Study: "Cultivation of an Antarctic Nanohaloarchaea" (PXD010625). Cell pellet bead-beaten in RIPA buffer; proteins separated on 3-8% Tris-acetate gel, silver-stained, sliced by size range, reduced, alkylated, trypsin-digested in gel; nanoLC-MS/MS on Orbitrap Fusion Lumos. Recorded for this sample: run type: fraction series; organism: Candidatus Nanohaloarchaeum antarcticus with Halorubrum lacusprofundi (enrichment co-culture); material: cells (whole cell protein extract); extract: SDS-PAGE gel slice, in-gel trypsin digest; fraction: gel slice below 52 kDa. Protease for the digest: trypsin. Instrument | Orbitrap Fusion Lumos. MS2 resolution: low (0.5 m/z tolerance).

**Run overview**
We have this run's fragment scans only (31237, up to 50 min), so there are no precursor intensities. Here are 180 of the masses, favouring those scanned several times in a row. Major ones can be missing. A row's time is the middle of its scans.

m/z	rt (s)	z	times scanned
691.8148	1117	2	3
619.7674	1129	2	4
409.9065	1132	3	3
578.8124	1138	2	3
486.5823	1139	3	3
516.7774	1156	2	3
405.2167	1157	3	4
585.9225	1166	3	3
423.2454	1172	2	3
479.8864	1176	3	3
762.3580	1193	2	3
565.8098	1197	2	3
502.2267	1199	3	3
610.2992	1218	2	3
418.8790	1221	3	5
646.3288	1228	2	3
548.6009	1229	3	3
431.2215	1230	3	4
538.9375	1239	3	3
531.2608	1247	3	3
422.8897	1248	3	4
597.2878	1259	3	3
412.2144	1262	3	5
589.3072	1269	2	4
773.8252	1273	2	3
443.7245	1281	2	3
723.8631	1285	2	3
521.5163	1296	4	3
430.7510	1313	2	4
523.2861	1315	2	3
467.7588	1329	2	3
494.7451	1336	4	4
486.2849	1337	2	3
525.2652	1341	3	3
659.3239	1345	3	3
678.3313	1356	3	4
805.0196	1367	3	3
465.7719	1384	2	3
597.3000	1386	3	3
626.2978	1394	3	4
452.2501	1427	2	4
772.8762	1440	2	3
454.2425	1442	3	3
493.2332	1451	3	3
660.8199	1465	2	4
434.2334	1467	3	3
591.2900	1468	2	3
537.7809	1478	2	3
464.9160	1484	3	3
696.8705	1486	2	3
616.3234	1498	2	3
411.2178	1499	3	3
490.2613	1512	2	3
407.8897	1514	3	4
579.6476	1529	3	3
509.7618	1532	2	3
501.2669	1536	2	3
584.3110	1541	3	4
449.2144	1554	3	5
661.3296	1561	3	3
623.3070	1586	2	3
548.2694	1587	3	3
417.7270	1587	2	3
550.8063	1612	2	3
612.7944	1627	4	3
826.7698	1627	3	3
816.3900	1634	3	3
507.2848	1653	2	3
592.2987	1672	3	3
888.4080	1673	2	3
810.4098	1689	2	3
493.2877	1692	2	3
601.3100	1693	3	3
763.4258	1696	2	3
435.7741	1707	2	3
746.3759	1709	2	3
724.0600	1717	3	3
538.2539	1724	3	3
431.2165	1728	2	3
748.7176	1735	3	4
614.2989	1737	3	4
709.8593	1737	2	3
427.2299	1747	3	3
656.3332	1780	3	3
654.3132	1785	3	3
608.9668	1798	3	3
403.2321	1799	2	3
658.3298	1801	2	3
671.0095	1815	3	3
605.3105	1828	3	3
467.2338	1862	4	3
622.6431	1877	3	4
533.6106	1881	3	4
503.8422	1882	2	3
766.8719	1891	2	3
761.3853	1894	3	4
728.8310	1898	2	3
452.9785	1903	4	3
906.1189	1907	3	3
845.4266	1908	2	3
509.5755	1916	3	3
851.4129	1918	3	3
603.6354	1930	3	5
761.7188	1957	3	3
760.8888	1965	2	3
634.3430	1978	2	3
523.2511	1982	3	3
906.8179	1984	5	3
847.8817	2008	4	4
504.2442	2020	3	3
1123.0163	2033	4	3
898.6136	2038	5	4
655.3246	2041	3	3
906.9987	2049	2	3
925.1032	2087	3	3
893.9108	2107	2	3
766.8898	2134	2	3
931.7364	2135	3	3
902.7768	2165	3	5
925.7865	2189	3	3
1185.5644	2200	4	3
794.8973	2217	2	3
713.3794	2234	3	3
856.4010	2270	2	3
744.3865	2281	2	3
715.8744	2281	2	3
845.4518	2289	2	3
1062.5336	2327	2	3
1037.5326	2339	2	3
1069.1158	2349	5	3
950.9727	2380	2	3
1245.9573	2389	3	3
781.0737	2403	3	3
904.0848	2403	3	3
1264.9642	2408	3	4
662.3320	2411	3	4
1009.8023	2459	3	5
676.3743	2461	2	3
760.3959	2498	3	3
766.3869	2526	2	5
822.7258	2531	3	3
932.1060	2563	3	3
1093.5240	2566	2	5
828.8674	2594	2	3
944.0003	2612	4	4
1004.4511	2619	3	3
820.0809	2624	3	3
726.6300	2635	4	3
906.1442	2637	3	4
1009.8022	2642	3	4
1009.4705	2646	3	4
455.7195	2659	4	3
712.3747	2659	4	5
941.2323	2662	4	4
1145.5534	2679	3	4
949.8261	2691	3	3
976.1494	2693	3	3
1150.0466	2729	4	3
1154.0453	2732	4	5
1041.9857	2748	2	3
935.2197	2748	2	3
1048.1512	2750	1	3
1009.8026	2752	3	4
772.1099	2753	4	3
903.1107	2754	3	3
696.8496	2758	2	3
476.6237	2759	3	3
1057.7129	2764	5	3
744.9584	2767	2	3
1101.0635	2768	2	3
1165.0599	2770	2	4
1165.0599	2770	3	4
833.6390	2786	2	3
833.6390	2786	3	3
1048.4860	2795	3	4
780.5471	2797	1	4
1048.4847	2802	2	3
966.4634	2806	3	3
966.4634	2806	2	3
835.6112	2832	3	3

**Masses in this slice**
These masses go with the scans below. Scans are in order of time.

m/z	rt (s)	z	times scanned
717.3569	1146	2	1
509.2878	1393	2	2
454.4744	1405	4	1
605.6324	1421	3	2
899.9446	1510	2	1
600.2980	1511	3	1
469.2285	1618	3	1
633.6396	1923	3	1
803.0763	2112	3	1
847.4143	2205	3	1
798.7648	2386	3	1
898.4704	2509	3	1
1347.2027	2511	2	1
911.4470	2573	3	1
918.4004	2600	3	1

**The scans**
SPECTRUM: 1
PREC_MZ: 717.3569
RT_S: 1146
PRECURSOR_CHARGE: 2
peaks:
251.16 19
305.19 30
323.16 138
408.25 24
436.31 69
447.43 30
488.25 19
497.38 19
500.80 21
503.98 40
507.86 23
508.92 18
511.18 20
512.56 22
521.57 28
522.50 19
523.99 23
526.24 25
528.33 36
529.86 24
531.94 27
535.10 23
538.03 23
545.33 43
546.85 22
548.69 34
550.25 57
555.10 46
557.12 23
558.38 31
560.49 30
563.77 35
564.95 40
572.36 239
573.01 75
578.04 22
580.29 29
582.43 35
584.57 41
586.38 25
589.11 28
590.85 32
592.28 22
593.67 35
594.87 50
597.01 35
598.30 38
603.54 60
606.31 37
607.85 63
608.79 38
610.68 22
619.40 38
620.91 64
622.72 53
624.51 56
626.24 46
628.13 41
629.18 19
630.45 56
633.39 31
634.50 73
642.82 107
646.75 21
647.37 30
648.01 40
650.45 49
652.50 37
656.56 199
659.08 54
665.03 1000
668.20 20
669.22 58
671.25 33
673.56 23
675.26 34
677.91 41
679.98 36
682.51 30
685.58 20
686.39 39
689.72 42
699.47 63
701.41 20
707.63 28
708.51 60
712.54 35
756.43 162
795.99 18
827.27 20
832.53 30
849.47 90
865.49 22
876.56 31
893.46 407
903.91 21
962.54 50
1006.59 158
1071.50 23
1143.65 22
Proposed sequence: no confident match

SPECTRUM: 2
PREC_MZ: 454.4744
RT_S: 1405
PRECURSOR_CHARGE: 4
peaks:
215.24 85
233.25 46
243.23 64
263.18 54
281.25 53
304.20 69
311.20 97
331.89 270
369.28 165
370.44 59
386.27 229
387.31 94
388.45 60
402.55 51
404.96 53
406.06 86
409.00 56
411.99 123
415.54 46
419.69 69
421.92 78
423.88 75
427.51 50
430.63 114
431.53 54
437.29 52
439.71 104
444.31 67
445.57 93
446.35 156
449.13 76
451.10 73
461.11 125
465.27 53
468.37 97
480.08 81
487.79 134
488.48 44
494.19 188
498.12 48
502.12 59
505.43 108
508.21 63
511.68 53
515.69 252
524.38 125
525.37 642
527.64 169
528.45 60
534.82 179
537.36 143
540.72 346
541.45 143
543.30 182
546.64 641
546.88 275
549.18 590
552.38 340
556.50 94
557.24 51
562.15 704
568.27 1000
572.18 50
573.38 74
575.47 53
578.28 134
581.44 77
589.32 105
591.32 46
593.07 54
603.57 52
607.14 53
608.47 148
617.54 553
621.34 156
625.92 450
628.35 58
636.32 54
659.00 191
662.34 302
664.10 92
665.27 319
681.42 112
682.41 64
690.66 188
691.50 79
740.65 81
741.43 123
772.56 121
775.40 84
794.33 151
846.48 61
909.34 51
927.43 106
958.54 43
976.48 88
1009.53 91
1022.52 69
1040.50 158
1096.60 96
Proposed sequence: IGTYM(+15.99)HSYALHGVHGR, probability 99%
Identified fragments: 568.27 (y15 3+ or b10-H2O 2+) | 525.37 (y5) | 549.18 (y10 2+ or y14 3+) | 617.54 (y11 2+) | 665.27 (b12-H2O 2+) | 662.34 (y6) | 369.28 (y3) | 1040.50 (b9) | 461.11 (y12 3+) | 772.56 (y13 2+) | 505.43 (y9 2+) | 468.37 (y4) | 1096.60 (y10) | 1009.53 (y9) | 215.24 (y2-NH3) | 775.40 (y7) | 423.88 (y8 2+) | 1022.52 (b9-H2O) | 846.48 (y8) | 370.44 (y3 13C)

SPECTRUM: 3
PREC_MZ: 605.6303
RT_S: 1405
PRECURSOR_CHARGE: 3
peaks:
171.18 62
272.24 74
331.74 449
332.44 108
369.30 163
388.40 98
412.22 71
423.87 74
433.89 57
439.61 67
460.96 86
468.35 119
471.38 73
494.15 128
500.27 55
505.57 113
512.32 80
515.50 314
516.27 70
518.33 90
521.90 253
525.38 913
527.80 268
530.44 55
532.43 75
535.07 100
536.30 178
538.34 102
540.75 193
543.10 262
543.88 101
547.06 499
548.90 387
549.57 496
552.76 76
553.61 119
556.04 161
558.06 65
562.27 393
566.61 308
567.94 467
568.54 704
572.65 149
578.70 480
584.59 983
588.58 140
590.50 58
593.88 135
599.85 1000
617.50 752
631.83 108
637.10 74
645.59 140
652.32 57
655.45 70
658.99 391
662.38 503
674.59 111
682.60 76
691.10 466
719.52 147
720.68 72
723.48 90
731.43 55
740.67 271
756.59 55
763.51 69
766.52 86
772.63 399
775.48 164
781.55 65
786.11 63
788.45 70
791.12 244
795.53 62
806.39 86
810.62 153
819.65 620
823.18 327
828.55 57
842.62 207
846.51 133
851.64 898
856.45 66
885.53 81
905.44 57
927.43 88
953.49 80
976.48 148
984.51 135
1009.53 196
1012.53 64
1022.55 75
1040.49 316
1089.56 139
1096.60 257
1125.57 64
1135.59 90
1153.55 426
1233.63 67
The same neutral mass as scan 2, at another charge and at about the same time. Shared peaks include scan 2's y7, y8, y8 2+, y9, y9 2+, y10, y11 2+ and y13 2+.
Proposed sequence: IGTYM(+15.99)HSYALHGVHGR, probability 99%
Identified fragments: 599.85 (precursor-H2O 3+) | 525.38 (y5) | 851.64 (y15 2+) | 617.50 (y11 2+) | 662.38 (y6) | 691.10 (y12 2+) | 331.74 (y6 2+) | 1153.55 (b10) | 772.63 (y13 2+) | 548.90 (y10 2+) | 823.18 (y14 2+) | 1040.49 (b9) | 515.50 (y13 3+) | 1096.60 (y10) | 842.62 (y15-H2O 2+) | 1009.53 (y9) | 775.48 (y7) | 369.30 (y3) | 719.52 (b6) | 846.51 (y8) | 468.35 (y4) | 505.57 (y9 2+) | 674.59 (b12 2+) | 388.40 (y7 2+) | 1135.59 (b10-H2O) | 806.39 (b7) | 1022.55 (b9-H2O) | 423.87 (y8 2+) | 272.24 (b3) | 720.68 (b6 13C) | 788.45 (b7-H2O) | 763.51 (y13-H2O 2+) | 1233.63 (y11) | 171.18 (b2)

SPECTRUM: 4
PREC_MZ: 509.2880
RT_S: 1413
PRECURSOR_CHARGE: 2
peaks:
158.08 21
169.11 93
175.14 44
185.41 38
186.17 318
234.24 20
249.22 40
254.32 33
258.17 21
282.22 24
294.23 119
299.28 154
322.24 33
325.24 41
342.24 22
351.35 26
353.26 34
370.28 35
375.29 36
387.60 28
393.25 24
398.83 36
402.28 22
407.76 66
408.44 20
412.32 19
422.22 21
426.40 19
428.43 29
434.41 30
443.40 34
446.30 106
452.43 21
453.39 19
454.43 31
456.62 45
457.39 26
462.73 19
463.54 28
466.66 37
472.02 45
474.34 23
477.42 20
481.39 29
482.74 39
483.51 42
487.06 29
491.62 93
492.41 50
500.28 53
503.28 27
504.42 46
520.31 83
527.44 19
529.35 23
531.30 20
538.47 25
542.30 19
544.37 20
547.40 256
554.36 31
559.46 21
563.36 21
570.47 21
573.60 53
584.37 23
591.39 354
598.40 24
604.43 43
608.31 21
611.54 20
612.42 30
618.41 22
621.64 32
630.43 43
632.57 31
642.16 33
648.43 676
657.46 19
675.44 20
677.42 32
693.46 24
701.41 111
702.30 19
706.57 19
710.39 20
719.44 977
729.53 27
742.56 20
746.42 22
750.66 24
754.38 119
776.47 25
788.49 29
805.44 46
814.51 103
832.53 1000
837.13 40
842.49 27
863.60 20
Proposed sequence: GQLATTATVR, probability 99%
Identified fragments: 832.53 (y8) | 719.44 (y7) | 648.43 (y6) | 186.17 (b2) | 547.40 (y5) | 299.28 (b3) | 701.41 (y7-H2O) | 446.30 (y4) | 814.51 (y8-H2O) | 169.11 (b2-NH3) | 175.14 (y1) | 630.43 (y6-H2O) | 375.29 (y3) | 370.28 (b4) | 353.26 (b4-NH3) | 554.36 (b6-H2O) | 282.22 (b3-NH3) | 529.35 (y5-H2O) | 342.24 (a4) | 702.30 (y7-H2O 13C)

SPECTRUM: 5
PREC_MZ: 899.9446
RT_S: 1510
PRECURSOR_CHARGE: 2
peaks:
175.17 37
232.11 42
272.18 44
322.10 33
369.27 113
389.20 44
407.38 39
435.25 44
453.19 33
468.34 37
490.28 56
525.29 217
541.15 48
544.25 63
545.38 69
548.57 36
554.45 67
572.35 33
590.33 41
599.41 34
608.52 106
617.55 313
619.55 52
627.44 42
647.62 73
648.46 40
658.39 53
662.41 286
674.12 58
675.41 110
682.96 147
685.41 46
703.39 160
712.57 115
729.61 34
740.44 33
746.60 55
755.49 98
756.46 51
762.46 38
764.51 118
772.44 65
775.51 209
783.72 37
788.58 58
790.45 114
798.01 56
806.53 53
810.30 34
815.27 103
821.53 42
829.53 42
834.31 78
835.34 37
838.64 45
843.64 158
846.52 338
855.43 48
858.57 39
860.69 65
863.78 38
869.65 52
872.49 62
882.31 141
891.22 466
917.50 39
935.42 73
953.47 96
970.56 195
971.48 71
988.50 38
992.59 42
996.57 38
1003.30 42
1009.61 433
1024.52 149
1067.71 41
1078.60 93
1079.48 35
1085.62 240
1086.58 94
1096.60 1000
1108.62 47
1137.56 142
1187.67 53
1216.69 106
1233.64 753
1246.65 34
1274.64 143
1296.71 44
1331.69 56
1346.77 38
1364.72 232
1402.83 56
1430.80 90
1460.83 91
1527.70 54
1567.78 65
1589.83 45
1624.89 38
Relative to scan 2, this peptide measures about 15.99 Da lighter. Shared peaks include that scan's y4, y5, y6, y7, y8, y9, y10 and y11 2+. Moved by the same mass, divided by the ion's charge: scan 2's b9 to 1024.52, y13 2+ to 764.51.
Proposed sequence: IGTYMHSYALHGVHGR, probability 99%
Identified fragments: 1096.60 (y10) | 1233.64 (y11) | 891.22 (precursor-H2O 2+) | 1009.61 (y9) | 846.52 (y8) | 617.55 (y11 2+) | 662.41 (y6) | 1364.72 (y12) | 525.29 (y5) | 775.51 (y7) | 703.39 (b6) | 843.64 (y15 2+) | 1024.52 (b9) | 682.96 (y12 2+) | 1274.64 (b11) | 1137.56 (b10) | 764.51 (y13 2+) | 790.45 (b7) | 369.27 (y3) | 675.41 (a6) | 1216.69 (y11-NH3) | 608.52 (y11-H2O 2+) | 815.27 (y14 2+) | 755.49 (y13-H2O 2+) | 953.47 (b8) | 1078.60 (y10-H2O) | 1430.80 (b13) | 935.42 (b8-H2O) | 1567.78 (b14) | 772.44 (b7-H2O) | 1331.69 (b12) | 1527.70 (y13) | 685.41 (b6-H2O) | 435.25 (b4) | 272.18 (b3) | 829.53 (y8-NH3) | 232.11 (y2) | 992.59 (y9-NH3) | 407.38 (a4) | 1346.77 (y12-H2O) | 1624.89 (b15) | 762.46 (a7) | 468.34 (y4) | 175.17 (y1) | 1079.48 (y10-H2O 13C) | 1246.65 (a11)

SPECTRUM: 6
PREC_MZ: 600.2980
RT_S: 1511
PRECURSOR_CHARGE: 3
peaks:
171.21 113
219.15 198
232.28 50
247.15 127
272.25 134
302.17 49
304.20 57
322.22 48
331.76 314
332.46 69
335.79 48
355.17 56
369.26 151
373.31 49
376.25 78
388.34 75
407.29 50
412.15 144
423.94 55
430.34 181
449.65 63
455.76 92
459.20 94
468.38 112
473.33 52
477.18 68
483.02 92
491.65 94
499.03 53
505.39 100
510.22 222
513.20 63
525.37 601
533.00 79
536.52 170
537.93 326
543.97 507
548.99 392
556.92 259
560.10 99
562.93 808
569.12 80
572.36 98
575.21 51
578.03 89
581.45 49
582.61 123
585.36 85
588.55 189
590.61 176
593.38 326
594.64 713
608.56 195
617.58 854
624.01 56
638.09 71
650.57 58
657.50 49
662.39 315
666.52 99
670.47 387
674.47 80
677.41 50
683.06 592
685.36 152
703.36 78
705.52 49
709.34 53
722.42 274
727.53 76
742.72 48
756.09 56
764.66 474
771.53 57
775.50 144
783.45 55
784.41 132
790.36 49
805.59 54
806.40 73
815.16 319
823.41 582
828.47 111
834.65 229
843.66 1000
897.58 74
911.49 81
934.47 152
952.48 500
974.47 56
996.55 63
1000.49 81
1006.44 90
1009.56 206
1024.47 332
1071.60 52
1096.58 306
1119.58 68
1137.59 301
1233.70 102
Same neutral mass as scan 5, at another charge and at about the same time. Recurring here: that scan's y9, y10, y11, y11 2+, y12 2+, y13 2+, y14 2+ and y15 2+.
Proposed sequence: IGTYMHSYALHGVHGR, probability 99%
Identified fragments: 843.66 (y15 2+) | 617.58 (y11 2+) | 562.93 (y15 3+) | 594.64 (precursor-H2O 3+) | 525.37 (y5) | 683.06 (y12 2+) | 543.97 (y14 3+) | 764.66 (y13 2+) | 548.99 (y10 2+) | 1024.47 (b9) | 815.16 (y14 2+) | 662.39 (y6) | 331.76 (y6 2+) | 1096.58 (y10) | 1137.59 (b10) | 834.65 (y15-H2O 2+) | 510.22 (y13 3+) | 1009.56 (y9) | 608.56 (y11-H2O 2+) | 685.36 (b6-H2O) | 369.26 (y3) | 775.50 (y7) | 412.15 (y11 3+) | 272.25 (b3) | 784.41 (b14 2+) | 171.21 (b2) | 468.38 (y4 or b8-H2O 2+) | 1233.70 (y11) | 505.39 (y9 2+) | 666.52 (b12 2+) | 455.76 (y12 3+) | 1006.44 (b9-H2O) | 703.36 (b6) | 388.34 (y7 2+) | 1119.58 (b10-H2O) | 477.18 (b8 2+) | 423.94 (y8 2+) | 232.28 (y2) | 407.29 (a4) | 790.36 (b7)

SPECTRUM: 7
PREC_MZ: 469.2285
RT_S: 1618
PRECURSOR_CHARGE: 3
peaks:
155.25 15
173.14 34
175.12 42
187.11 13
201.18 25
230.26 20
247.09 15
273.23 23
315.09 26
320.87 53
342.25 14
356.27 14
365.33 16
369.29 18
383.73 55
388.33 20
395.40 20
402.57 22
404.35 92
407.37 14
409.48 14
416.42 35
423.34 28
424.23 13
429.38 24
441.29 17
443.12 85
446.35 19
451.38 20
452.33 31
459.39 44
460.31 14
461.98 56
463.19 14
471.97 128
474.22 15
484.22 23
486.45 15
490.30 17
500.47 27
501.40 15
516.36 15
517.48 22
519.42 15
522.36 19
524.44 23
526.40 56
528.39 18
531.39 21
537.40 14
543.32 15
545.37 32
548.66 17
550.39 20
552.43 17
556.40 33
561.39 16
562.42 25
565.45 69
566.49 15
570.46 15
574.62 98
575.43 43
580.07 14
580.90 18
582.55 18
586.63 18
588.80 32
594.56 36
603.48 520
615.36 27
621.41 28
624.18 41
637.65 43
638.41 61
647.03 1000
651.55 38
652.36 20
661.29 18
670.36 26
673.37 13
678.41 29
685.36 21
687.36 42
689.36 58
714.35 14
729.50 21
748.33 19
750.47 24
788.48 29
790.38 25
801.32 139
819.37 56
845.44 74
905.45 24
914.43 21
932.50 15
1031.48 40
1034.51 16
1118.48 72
Proposed sequence: ISGPEDFDRVDR, probability 98%
Identified fragments: 647.03 (y11 2+) | 603.48 (y10 2+) | 574.62 (y9 2+) | 404.35 (y6 2+) | 526.40 (y8 2+) | 175.12 (y1) | 173.14 (a2) | 545.37 (y4) | 201.18 (b2) | 484.22 (b5)

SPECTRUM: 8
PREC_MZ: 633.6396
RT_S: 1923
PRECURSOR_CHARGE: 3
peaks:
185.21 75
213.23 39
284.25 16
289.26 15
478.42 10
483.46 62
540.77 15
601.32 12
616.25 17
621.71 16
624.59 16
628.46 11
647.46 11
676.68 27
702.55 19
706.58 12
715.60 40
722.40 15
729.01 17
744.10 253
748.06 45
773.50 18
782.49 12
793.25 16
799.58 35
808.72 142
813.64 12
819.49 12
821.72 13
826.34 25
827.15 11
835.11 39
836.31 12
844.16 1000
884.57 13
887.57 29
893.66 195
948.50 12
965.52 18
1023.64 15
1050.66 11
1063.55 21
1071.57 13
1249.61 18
Proposed sequence: IVAEGYWDEATGERFR, probability 99%
Identified fragments: 844.16 (y14 2+) | 744.10 (y12 2+) | 893.66 (y15 2+) | 808.72 (y13 2+) | 185.21 (a2) | 483.46 (y8 2+) | 715.60 (y11 2+) | 213.23 (b2) | 835.11 (y14-H2O 2+) | 799.58 (y13-H2O 2+) | 1063.55 (b9)

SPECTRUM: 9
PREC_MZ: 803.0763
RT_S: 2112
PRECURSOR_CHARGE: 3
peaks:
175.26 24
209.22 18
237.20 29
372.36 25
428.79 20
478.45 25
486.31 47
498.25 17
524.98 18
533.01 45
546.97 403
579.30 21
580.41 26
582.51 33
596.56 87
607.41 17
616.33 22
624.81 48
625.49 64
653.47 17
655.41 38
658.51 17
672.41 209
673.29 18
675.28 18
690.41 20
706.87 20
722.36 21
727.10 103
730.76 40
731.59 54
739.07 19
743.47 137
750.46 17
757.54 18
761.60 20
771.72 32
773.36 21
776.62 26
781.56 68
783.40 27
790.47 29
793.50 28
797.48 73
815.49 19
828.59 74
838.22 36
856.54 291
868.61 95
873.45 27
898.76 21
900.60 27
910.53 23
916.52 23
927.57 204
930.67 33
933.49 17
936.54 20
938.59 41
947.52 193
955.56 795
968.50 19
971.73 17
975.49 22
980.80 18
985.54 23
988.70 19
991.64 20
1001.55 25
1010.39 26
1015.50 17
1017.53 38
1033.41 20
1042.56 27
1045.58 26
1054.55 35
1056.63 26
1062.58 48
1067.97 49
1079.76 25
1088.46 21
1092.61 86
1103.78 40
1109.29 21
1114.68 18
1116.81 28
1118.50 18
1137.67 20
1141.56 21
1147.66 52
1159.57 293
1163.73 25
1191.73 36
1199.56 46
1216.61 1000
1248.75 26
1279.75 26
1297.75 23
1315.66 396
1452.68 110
Proposed sequence: RITDADALVHVGPDFQPWVDR, probability 99%
Identified fragments: 1216.61 (y10) | 955.56 (b9) | 546.97 (b10 2+) | 1315.66 (y11) | 1159.57 (y9) | 856.54 (b8) | 672.41 (y5 or b6) | 927.57 (a9) | 947.52 (y7) | 743.47 (b7) | 1452.68 (y12) | 727.10 (y12 2+) | 868.61 (y15 2+ or b16 2+) | 596.56 (b11 2+) | 1092.61 (b10) | 1062.58 (y8) | 486.31 (b4) | 1199.56 (y10-NH3) | 938.59 (b9-NH3) | 1191.73 (b11) | 783.40 (y6-NH3) | 1248.75 (b12) | 580.41 (y9 2+) | 776.62 (y13 2+) | 175.26 (y1) | 1141.56 (y9-H2O)

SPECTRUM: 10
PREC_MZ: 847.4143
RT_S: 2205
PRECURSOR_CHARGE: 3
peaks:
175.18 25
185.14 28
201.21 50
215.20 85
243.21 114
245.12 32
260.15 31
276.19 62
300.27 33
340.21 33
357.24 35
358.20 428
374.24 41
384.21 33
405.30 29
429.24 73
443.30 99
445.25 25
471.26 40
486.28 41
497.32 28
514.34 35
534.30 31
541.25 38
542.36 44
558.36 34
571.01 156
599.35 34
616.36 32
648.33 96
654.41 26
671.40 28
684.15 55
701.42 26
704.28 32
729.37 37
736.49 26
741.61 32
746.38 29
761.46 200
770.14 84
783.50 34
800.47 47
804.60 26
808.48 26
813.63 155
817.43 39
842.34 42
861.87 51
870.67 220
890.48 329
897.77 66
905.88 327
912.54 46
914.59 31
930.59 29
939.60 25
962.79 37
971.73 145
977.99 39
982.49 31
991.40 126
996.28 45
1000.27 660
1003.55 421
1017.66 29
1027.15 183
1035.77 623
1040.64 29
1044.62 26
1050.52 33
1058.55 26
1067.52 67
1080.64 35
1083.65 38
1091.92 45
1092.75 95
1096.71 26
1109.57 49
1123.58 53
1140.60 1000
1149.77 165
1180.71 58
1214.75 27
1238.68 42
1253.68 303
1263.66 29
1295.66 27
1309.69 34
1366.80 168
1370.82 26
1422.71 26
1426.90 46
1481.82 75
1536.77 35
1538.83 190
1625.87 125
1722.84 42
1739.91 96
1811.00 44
Proposed sequence: LEDIAGMANSGDLIHLELNEETR, probability 99%
Identified fragments: 1140.60 (y9) | 1000.27 (y18 2+) | 1035.77 (y19 2+) | 358.20 (b3) | 1003.55 (y8) | 890.48 (y7) | 905.88 (y16 2+) | 1253.68 (y10) | 870.67 (y15 2+) | 761.46 (y6) | 1538.83 (y13) | 1366.80 (y11) | 1149.77 (y21 2+) | 571.01 (y9 2+) | 813.63 (y14 2+) | 971.73 (y17 2+) | 991.40 (y18-H2O 2+ or y18-NH3 2+) | 1625.87 (y14) | 243.21 (b2) | 443.30 (a4) | 1739.91 (y15) | 648.33 (y5) | 215.20 (a2) | 770.14 (y13 2+) | 1481.82 (y12) | 276.19 (y2) | 684.15 (y11 2+) | 1123.58 (y9-NH3) | 1811.00 (y16) | 542.36 (b5) | 1722.84 (y15-NH3) | 471.26 (b4) | 783.50 (b8-H2O) | 599.35 (b6) | 340.21 (b3-H2O) | 741.61 (y12 2+) | 534.30 (y4) | 405.30 (y3) | 175.18 (y1)

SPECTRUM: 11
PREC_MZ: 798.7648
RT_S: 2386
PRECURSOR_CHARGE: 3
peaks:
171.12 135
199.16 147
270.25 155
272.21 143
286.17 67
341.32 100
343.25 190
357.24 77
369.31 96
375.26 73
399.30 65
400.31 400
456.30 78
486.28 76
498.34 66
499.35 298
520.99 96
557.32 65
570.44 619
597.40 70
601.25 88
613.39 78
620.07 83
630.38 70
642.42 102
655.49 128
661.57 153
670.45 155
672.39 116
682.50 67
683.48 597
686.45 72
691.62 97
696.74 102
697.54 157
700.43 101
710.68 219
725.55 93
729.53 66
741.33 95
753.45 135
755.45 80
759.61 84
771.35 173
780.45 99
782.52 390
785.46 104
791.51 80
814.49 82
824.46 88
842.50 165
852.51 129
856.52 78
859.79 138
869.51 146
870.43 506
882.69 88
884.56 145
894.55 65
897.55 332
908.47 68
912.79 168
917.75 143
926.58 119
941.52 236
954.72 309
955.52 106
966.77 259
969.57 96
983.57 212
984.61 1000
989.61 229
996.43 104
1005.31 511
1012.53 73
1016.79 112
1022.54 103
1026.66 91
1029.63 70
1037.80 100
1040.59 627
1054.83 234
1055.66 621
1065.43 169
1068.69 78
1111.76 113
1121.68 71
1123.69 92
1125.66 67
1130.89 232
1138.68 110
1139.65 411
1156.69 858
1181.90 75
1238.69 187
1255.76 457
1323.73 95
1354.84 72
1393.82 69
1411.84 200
Proposed sequence: VVAVEDGEALGVVTASDVLAVGAPR, probability 99%
Identified fragments: 984.61 (y10) | 1156.69 (y12) | 1040.59 (b11) | 1055.66 (y11) | 570.44 (y6) | 683.48 (y7) | 870.43 (b9) | 1255.76 (y13) | 1139.65 (b12) | 400.31 (y4) | 782.52 (y8) | 897.55 (y9) | 499.35 (y5) | 983.57 (b10) | 1411.84 (y15) | 343.25 (y3) | 1238.69 (b13) | 842.50 (a9) | 670.45 (b7 or b14 2+) | 270.25 (b3) | 661.57 (b14-H2O 2+) | 199.16 (b2) | 272.21 (y2) | 171.12 (a2) | 852.51 (b9-H2O) | 1138.68 (y12-H2O) | 1022.54 (b11-H2O) | 642.42 (a7) | 341.32 (a4) | 369.31 (b4) | 1026.66 (b22 2+) | 882.69 (y19-H2O 2+) | 620.07 (b13 2+) | 613.39 (b6) | 856.52 (b18 2+) | 1012.53 (a11) | 1354.84 (y14) | 1121.68 (b12-H2O) | 1393.82 (y15-H2O) | 498.34 (b5)

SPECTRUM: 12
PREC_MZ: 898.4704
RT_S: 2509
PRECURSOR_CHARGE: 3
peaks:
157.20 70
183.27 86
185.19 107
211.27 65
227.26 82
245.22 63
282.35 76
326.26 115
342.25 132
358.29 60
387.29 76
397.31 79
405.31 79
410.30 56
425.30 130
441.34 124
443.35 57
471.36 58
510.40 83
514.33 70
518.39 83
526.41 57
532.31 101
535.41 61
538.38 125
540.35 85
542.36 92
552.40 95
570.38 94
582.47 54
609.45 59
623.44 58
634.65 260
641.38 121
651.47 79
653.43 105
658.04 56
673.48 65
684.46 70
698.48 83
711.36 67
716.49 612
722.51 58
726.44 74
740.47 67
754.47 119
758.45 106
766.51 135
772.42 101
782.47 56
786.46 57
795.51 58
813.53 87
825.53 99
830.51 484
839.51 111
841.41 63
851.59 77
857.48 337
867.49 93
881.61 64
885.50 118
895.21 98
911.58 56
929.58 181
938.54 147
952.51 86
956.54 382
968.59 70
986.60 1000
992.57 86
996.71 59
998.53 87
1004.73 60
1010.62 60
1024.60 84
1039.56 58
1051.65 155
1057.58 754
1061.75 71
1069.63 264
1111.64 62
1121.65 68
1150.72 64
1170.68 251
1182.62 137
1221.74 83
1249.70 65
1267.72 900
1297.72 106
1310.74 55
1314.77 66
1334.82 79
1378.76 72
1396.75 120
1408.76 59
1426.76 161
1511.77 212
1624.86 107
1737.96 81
Proposed sequence: ALMTDPEVVLLDEPLAGVNPTLEEK, probability 99%
Identified fragments: 986.60 (y9) | 1267.72 (y12) | 1057.58 (y10) | 716.49 (y6) | 830.51 (y7) | 956.54 (b9) | 857.48 (b8) | 1069.63 (b10) | 634.65 (y12 2+) | 1170.68 (y11) | 1511.77 (y14) | 929.58 (y8) | 1426.76 (b13) | 1051.65 (b10-H2O) | 938.54 (b9-H2O) | 1182.62 (b11) | 1396.75 (y13) | 839.51 (b8-H2O) | 185.19 (b2) | 1624.86 (y15) | 1297.72 (b12) | 758.45 (b7) | 532.31 (b5) | 518.39 (y4) | 1737.96 (y16) | 405.31 (y3) | 387.29 (y3-H2O) | 1378.76 (y13-H2O) | 514.33 (b5-H2O) | 157.20 (a2) | 740.47 (b7-H2O) | 1249.70 (y12-H2O) | 1408.76 (b13-H2O) | 1039.56 (y10-H2O) | 911.58 (y8-H2O)

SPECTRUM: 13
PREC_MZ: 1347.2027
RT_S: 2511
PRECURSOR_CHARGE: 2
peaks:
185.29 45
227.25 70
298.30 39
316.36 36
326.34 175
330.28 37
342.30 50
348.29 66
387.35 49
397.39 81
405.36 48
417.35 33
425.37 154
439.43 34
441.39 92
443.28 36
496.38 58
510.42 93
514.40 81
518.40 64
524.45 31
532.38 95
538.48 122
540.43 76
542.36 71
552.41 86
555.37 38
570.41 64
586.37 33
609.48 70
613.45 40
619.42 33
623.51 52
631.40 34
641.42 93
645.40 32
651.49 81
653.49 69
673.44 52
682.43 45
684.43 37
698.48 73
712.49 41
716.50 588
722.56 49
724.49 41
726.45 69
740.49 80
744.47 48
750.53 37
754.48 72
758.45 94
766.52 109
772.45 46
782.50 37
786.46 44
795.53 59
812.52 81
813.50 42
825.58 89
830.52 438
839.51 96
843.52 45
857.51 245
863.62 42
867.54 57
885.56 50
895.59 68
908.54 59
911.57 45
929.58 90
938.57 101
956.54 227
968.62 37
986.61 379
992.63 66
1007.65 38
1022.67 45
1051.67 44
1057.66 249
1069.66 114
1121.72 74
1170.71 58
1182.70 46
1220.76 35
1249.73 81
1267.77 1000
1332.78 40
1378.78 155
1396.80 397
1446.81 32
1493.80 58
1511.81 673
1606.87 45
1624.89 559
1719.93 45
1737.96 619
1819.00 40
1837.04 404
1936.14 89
The same neutral mass as scan 12, at another charge and at about the same time. The peaks in common include that scan's y9, y10, y11, y12, y13, y14, y15 and y16.
Proposed sequence: ALMTDPEVVLLDEPLAGVNPTLEEK, probability 99%
Identified fragments: 1267.77 (y12) | 1511.81 (y14) | 1737.96 (y16) | 716.50 (y6) | 1624.89 (y15) | 830.52 (y7) | 1837.04 (y17) | 1396.80 (y13) | 986.61 (y9) | 1057.66 (y10) | 857.51 (b8) | 956.54 (b9) | 1378.78 (y13-H2O) | 1069.66 (b10) | 938.57 (b9-H2O) | 839.51 (b8-H2O) | 532.38 (b5) | 758.45 (b7) | 929.58 (y8) | 1936.14 (y18) | 812.52 (y7-H2O) | 1249.73 (y12-H2O) | 514.40 (b5-H2O) | 740.49 (b7-H2O) | 698.48 (y6-H2O) | 518.40 (y4) | 1170.71 (y11) | 1493.80 (y14-H2O) | 387.35 (y3-H2O) | 405.36 (y3) | 1182.70 (b11) | 185.29 (b2) | 1606.87 (y15-H2O) | 1719.93 (y16-H2O) | 911.57 (y8-H2O) | 1051.67 (b10-H2O) | 1819.00 (y17-H2O) | 298.30 (b3-H2O) | 316.36 (b3) | 417.35 (b4) | 619.42 (y5)

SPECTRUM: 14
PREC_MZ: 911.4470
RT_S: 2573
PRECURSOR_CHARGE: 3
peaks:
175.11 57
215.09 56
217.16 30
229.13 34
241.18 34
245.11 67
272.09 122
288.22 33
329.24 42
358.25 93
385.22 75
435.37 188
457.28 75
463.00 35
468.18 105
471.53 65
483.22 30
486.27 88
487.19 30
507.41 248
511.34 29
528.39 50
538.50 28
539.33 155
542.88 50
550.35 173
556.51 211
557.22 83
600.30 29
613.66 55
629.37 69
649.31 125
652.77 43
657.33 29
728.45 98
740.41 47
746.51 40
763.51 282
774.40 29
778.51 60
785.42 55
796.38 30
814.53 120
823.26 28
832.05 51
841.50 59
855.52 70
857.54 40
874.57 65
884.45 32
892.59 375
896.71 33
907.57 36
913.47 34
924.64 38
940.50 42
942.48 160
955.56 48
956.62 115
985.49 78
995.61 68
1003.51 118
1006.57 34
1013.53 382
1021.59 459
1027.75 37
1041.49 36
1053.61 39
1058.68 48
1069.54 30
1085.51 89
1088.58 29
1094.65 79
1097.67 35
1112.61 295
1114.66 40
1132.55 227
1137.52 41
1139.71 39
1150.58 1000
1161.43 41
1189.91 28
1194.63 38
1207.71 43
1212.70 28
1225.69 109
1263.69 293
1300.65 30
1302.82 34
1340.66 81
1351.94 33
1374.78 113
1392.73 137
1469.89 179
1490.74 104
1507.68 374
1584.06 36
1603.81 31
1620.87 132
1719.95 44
Proposed sequence: unassigned

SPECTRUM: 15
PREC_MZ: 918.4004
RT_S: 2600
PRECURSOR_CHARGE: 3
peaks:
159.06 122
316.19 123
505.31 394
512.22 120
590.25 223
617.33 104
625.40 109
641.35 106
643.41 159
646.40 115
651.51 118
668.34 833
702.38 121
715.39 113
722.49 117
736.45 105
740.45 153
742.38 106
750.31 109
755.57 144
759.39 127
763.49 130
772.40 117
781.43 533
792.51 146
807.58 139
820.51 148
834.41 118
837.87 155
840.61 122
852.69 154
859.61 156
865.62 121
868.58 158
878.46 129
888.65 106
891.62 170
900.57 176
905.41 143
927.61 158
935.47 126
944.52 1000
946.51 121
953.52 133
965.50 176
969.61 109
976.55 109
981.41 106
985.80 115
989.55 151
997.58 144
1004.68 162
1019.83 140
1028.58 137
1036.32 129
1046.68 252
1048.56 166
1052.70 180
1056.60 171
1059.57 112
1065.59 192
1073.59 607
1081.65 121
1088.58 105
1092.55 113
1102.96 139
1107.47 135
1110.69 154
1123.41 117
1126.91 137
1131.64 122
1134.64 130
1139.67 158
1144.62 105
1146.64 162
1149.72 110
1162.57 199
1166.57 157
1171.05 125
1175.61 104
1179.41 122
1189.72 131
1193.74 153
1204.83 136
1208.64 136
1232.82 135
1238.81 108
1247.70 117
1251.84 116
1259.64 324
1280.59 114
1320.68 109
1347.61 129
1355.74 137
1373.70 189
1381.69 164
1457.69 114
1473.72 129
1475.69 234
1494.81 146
Proposed sequence: SDLPDDFDC(+57.02)TLTNWEYIYGLC(+57.02)R, probability 99%
Identified fragments: 944.52 (y7) | 668.34 (y5) | 1073.59 (y8) | 781.43 (y6) | 505.31 (y4) | 1259.64 (y9) | 1373.70 (y10) | 1166.57 (b10) | 905.41 (b8) | 763.49 (y6-H2O) | 1171.05 (y18 2+) | 316.19 (b3) | 159.06 (immonium W) | 772.40 (b7-H2O)

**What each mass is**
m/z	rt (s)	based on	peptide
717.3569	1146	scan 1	unassigned
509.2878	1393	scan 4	GQLATTATVR
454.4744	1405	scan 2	IGTYM(+15.99)HSYALHGVHGR
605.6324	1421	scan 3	IGTYM(+15.99)HSYALHGVHGR
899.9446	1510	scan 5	IGTYMHSYALHGVHGR
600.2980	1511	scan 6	IGTYMHSYALHGVHGR
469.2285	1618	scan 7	ISGPEDFDRVDR
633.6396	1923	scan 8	IVAEGYWDEATGERFR
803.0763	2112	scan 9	RITDADALVHVGPDFQPWVDR
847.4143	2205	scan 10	LEDIAGMANSGDLIHLELNEETR
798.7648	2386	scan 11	VVAVEDGEALGVVTASDVLAVGAPR
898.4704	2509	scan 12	ALMTDPEVVLLDEPLAGVNPTLEEK
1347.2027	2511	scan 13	ALMTDPEVVLLDEPLAGVNPTLEEK
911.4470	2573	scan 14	unassigned
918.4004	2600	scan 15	SDLPDDFDC(+57.02)TLTNWEYIYGLC(+57.02)R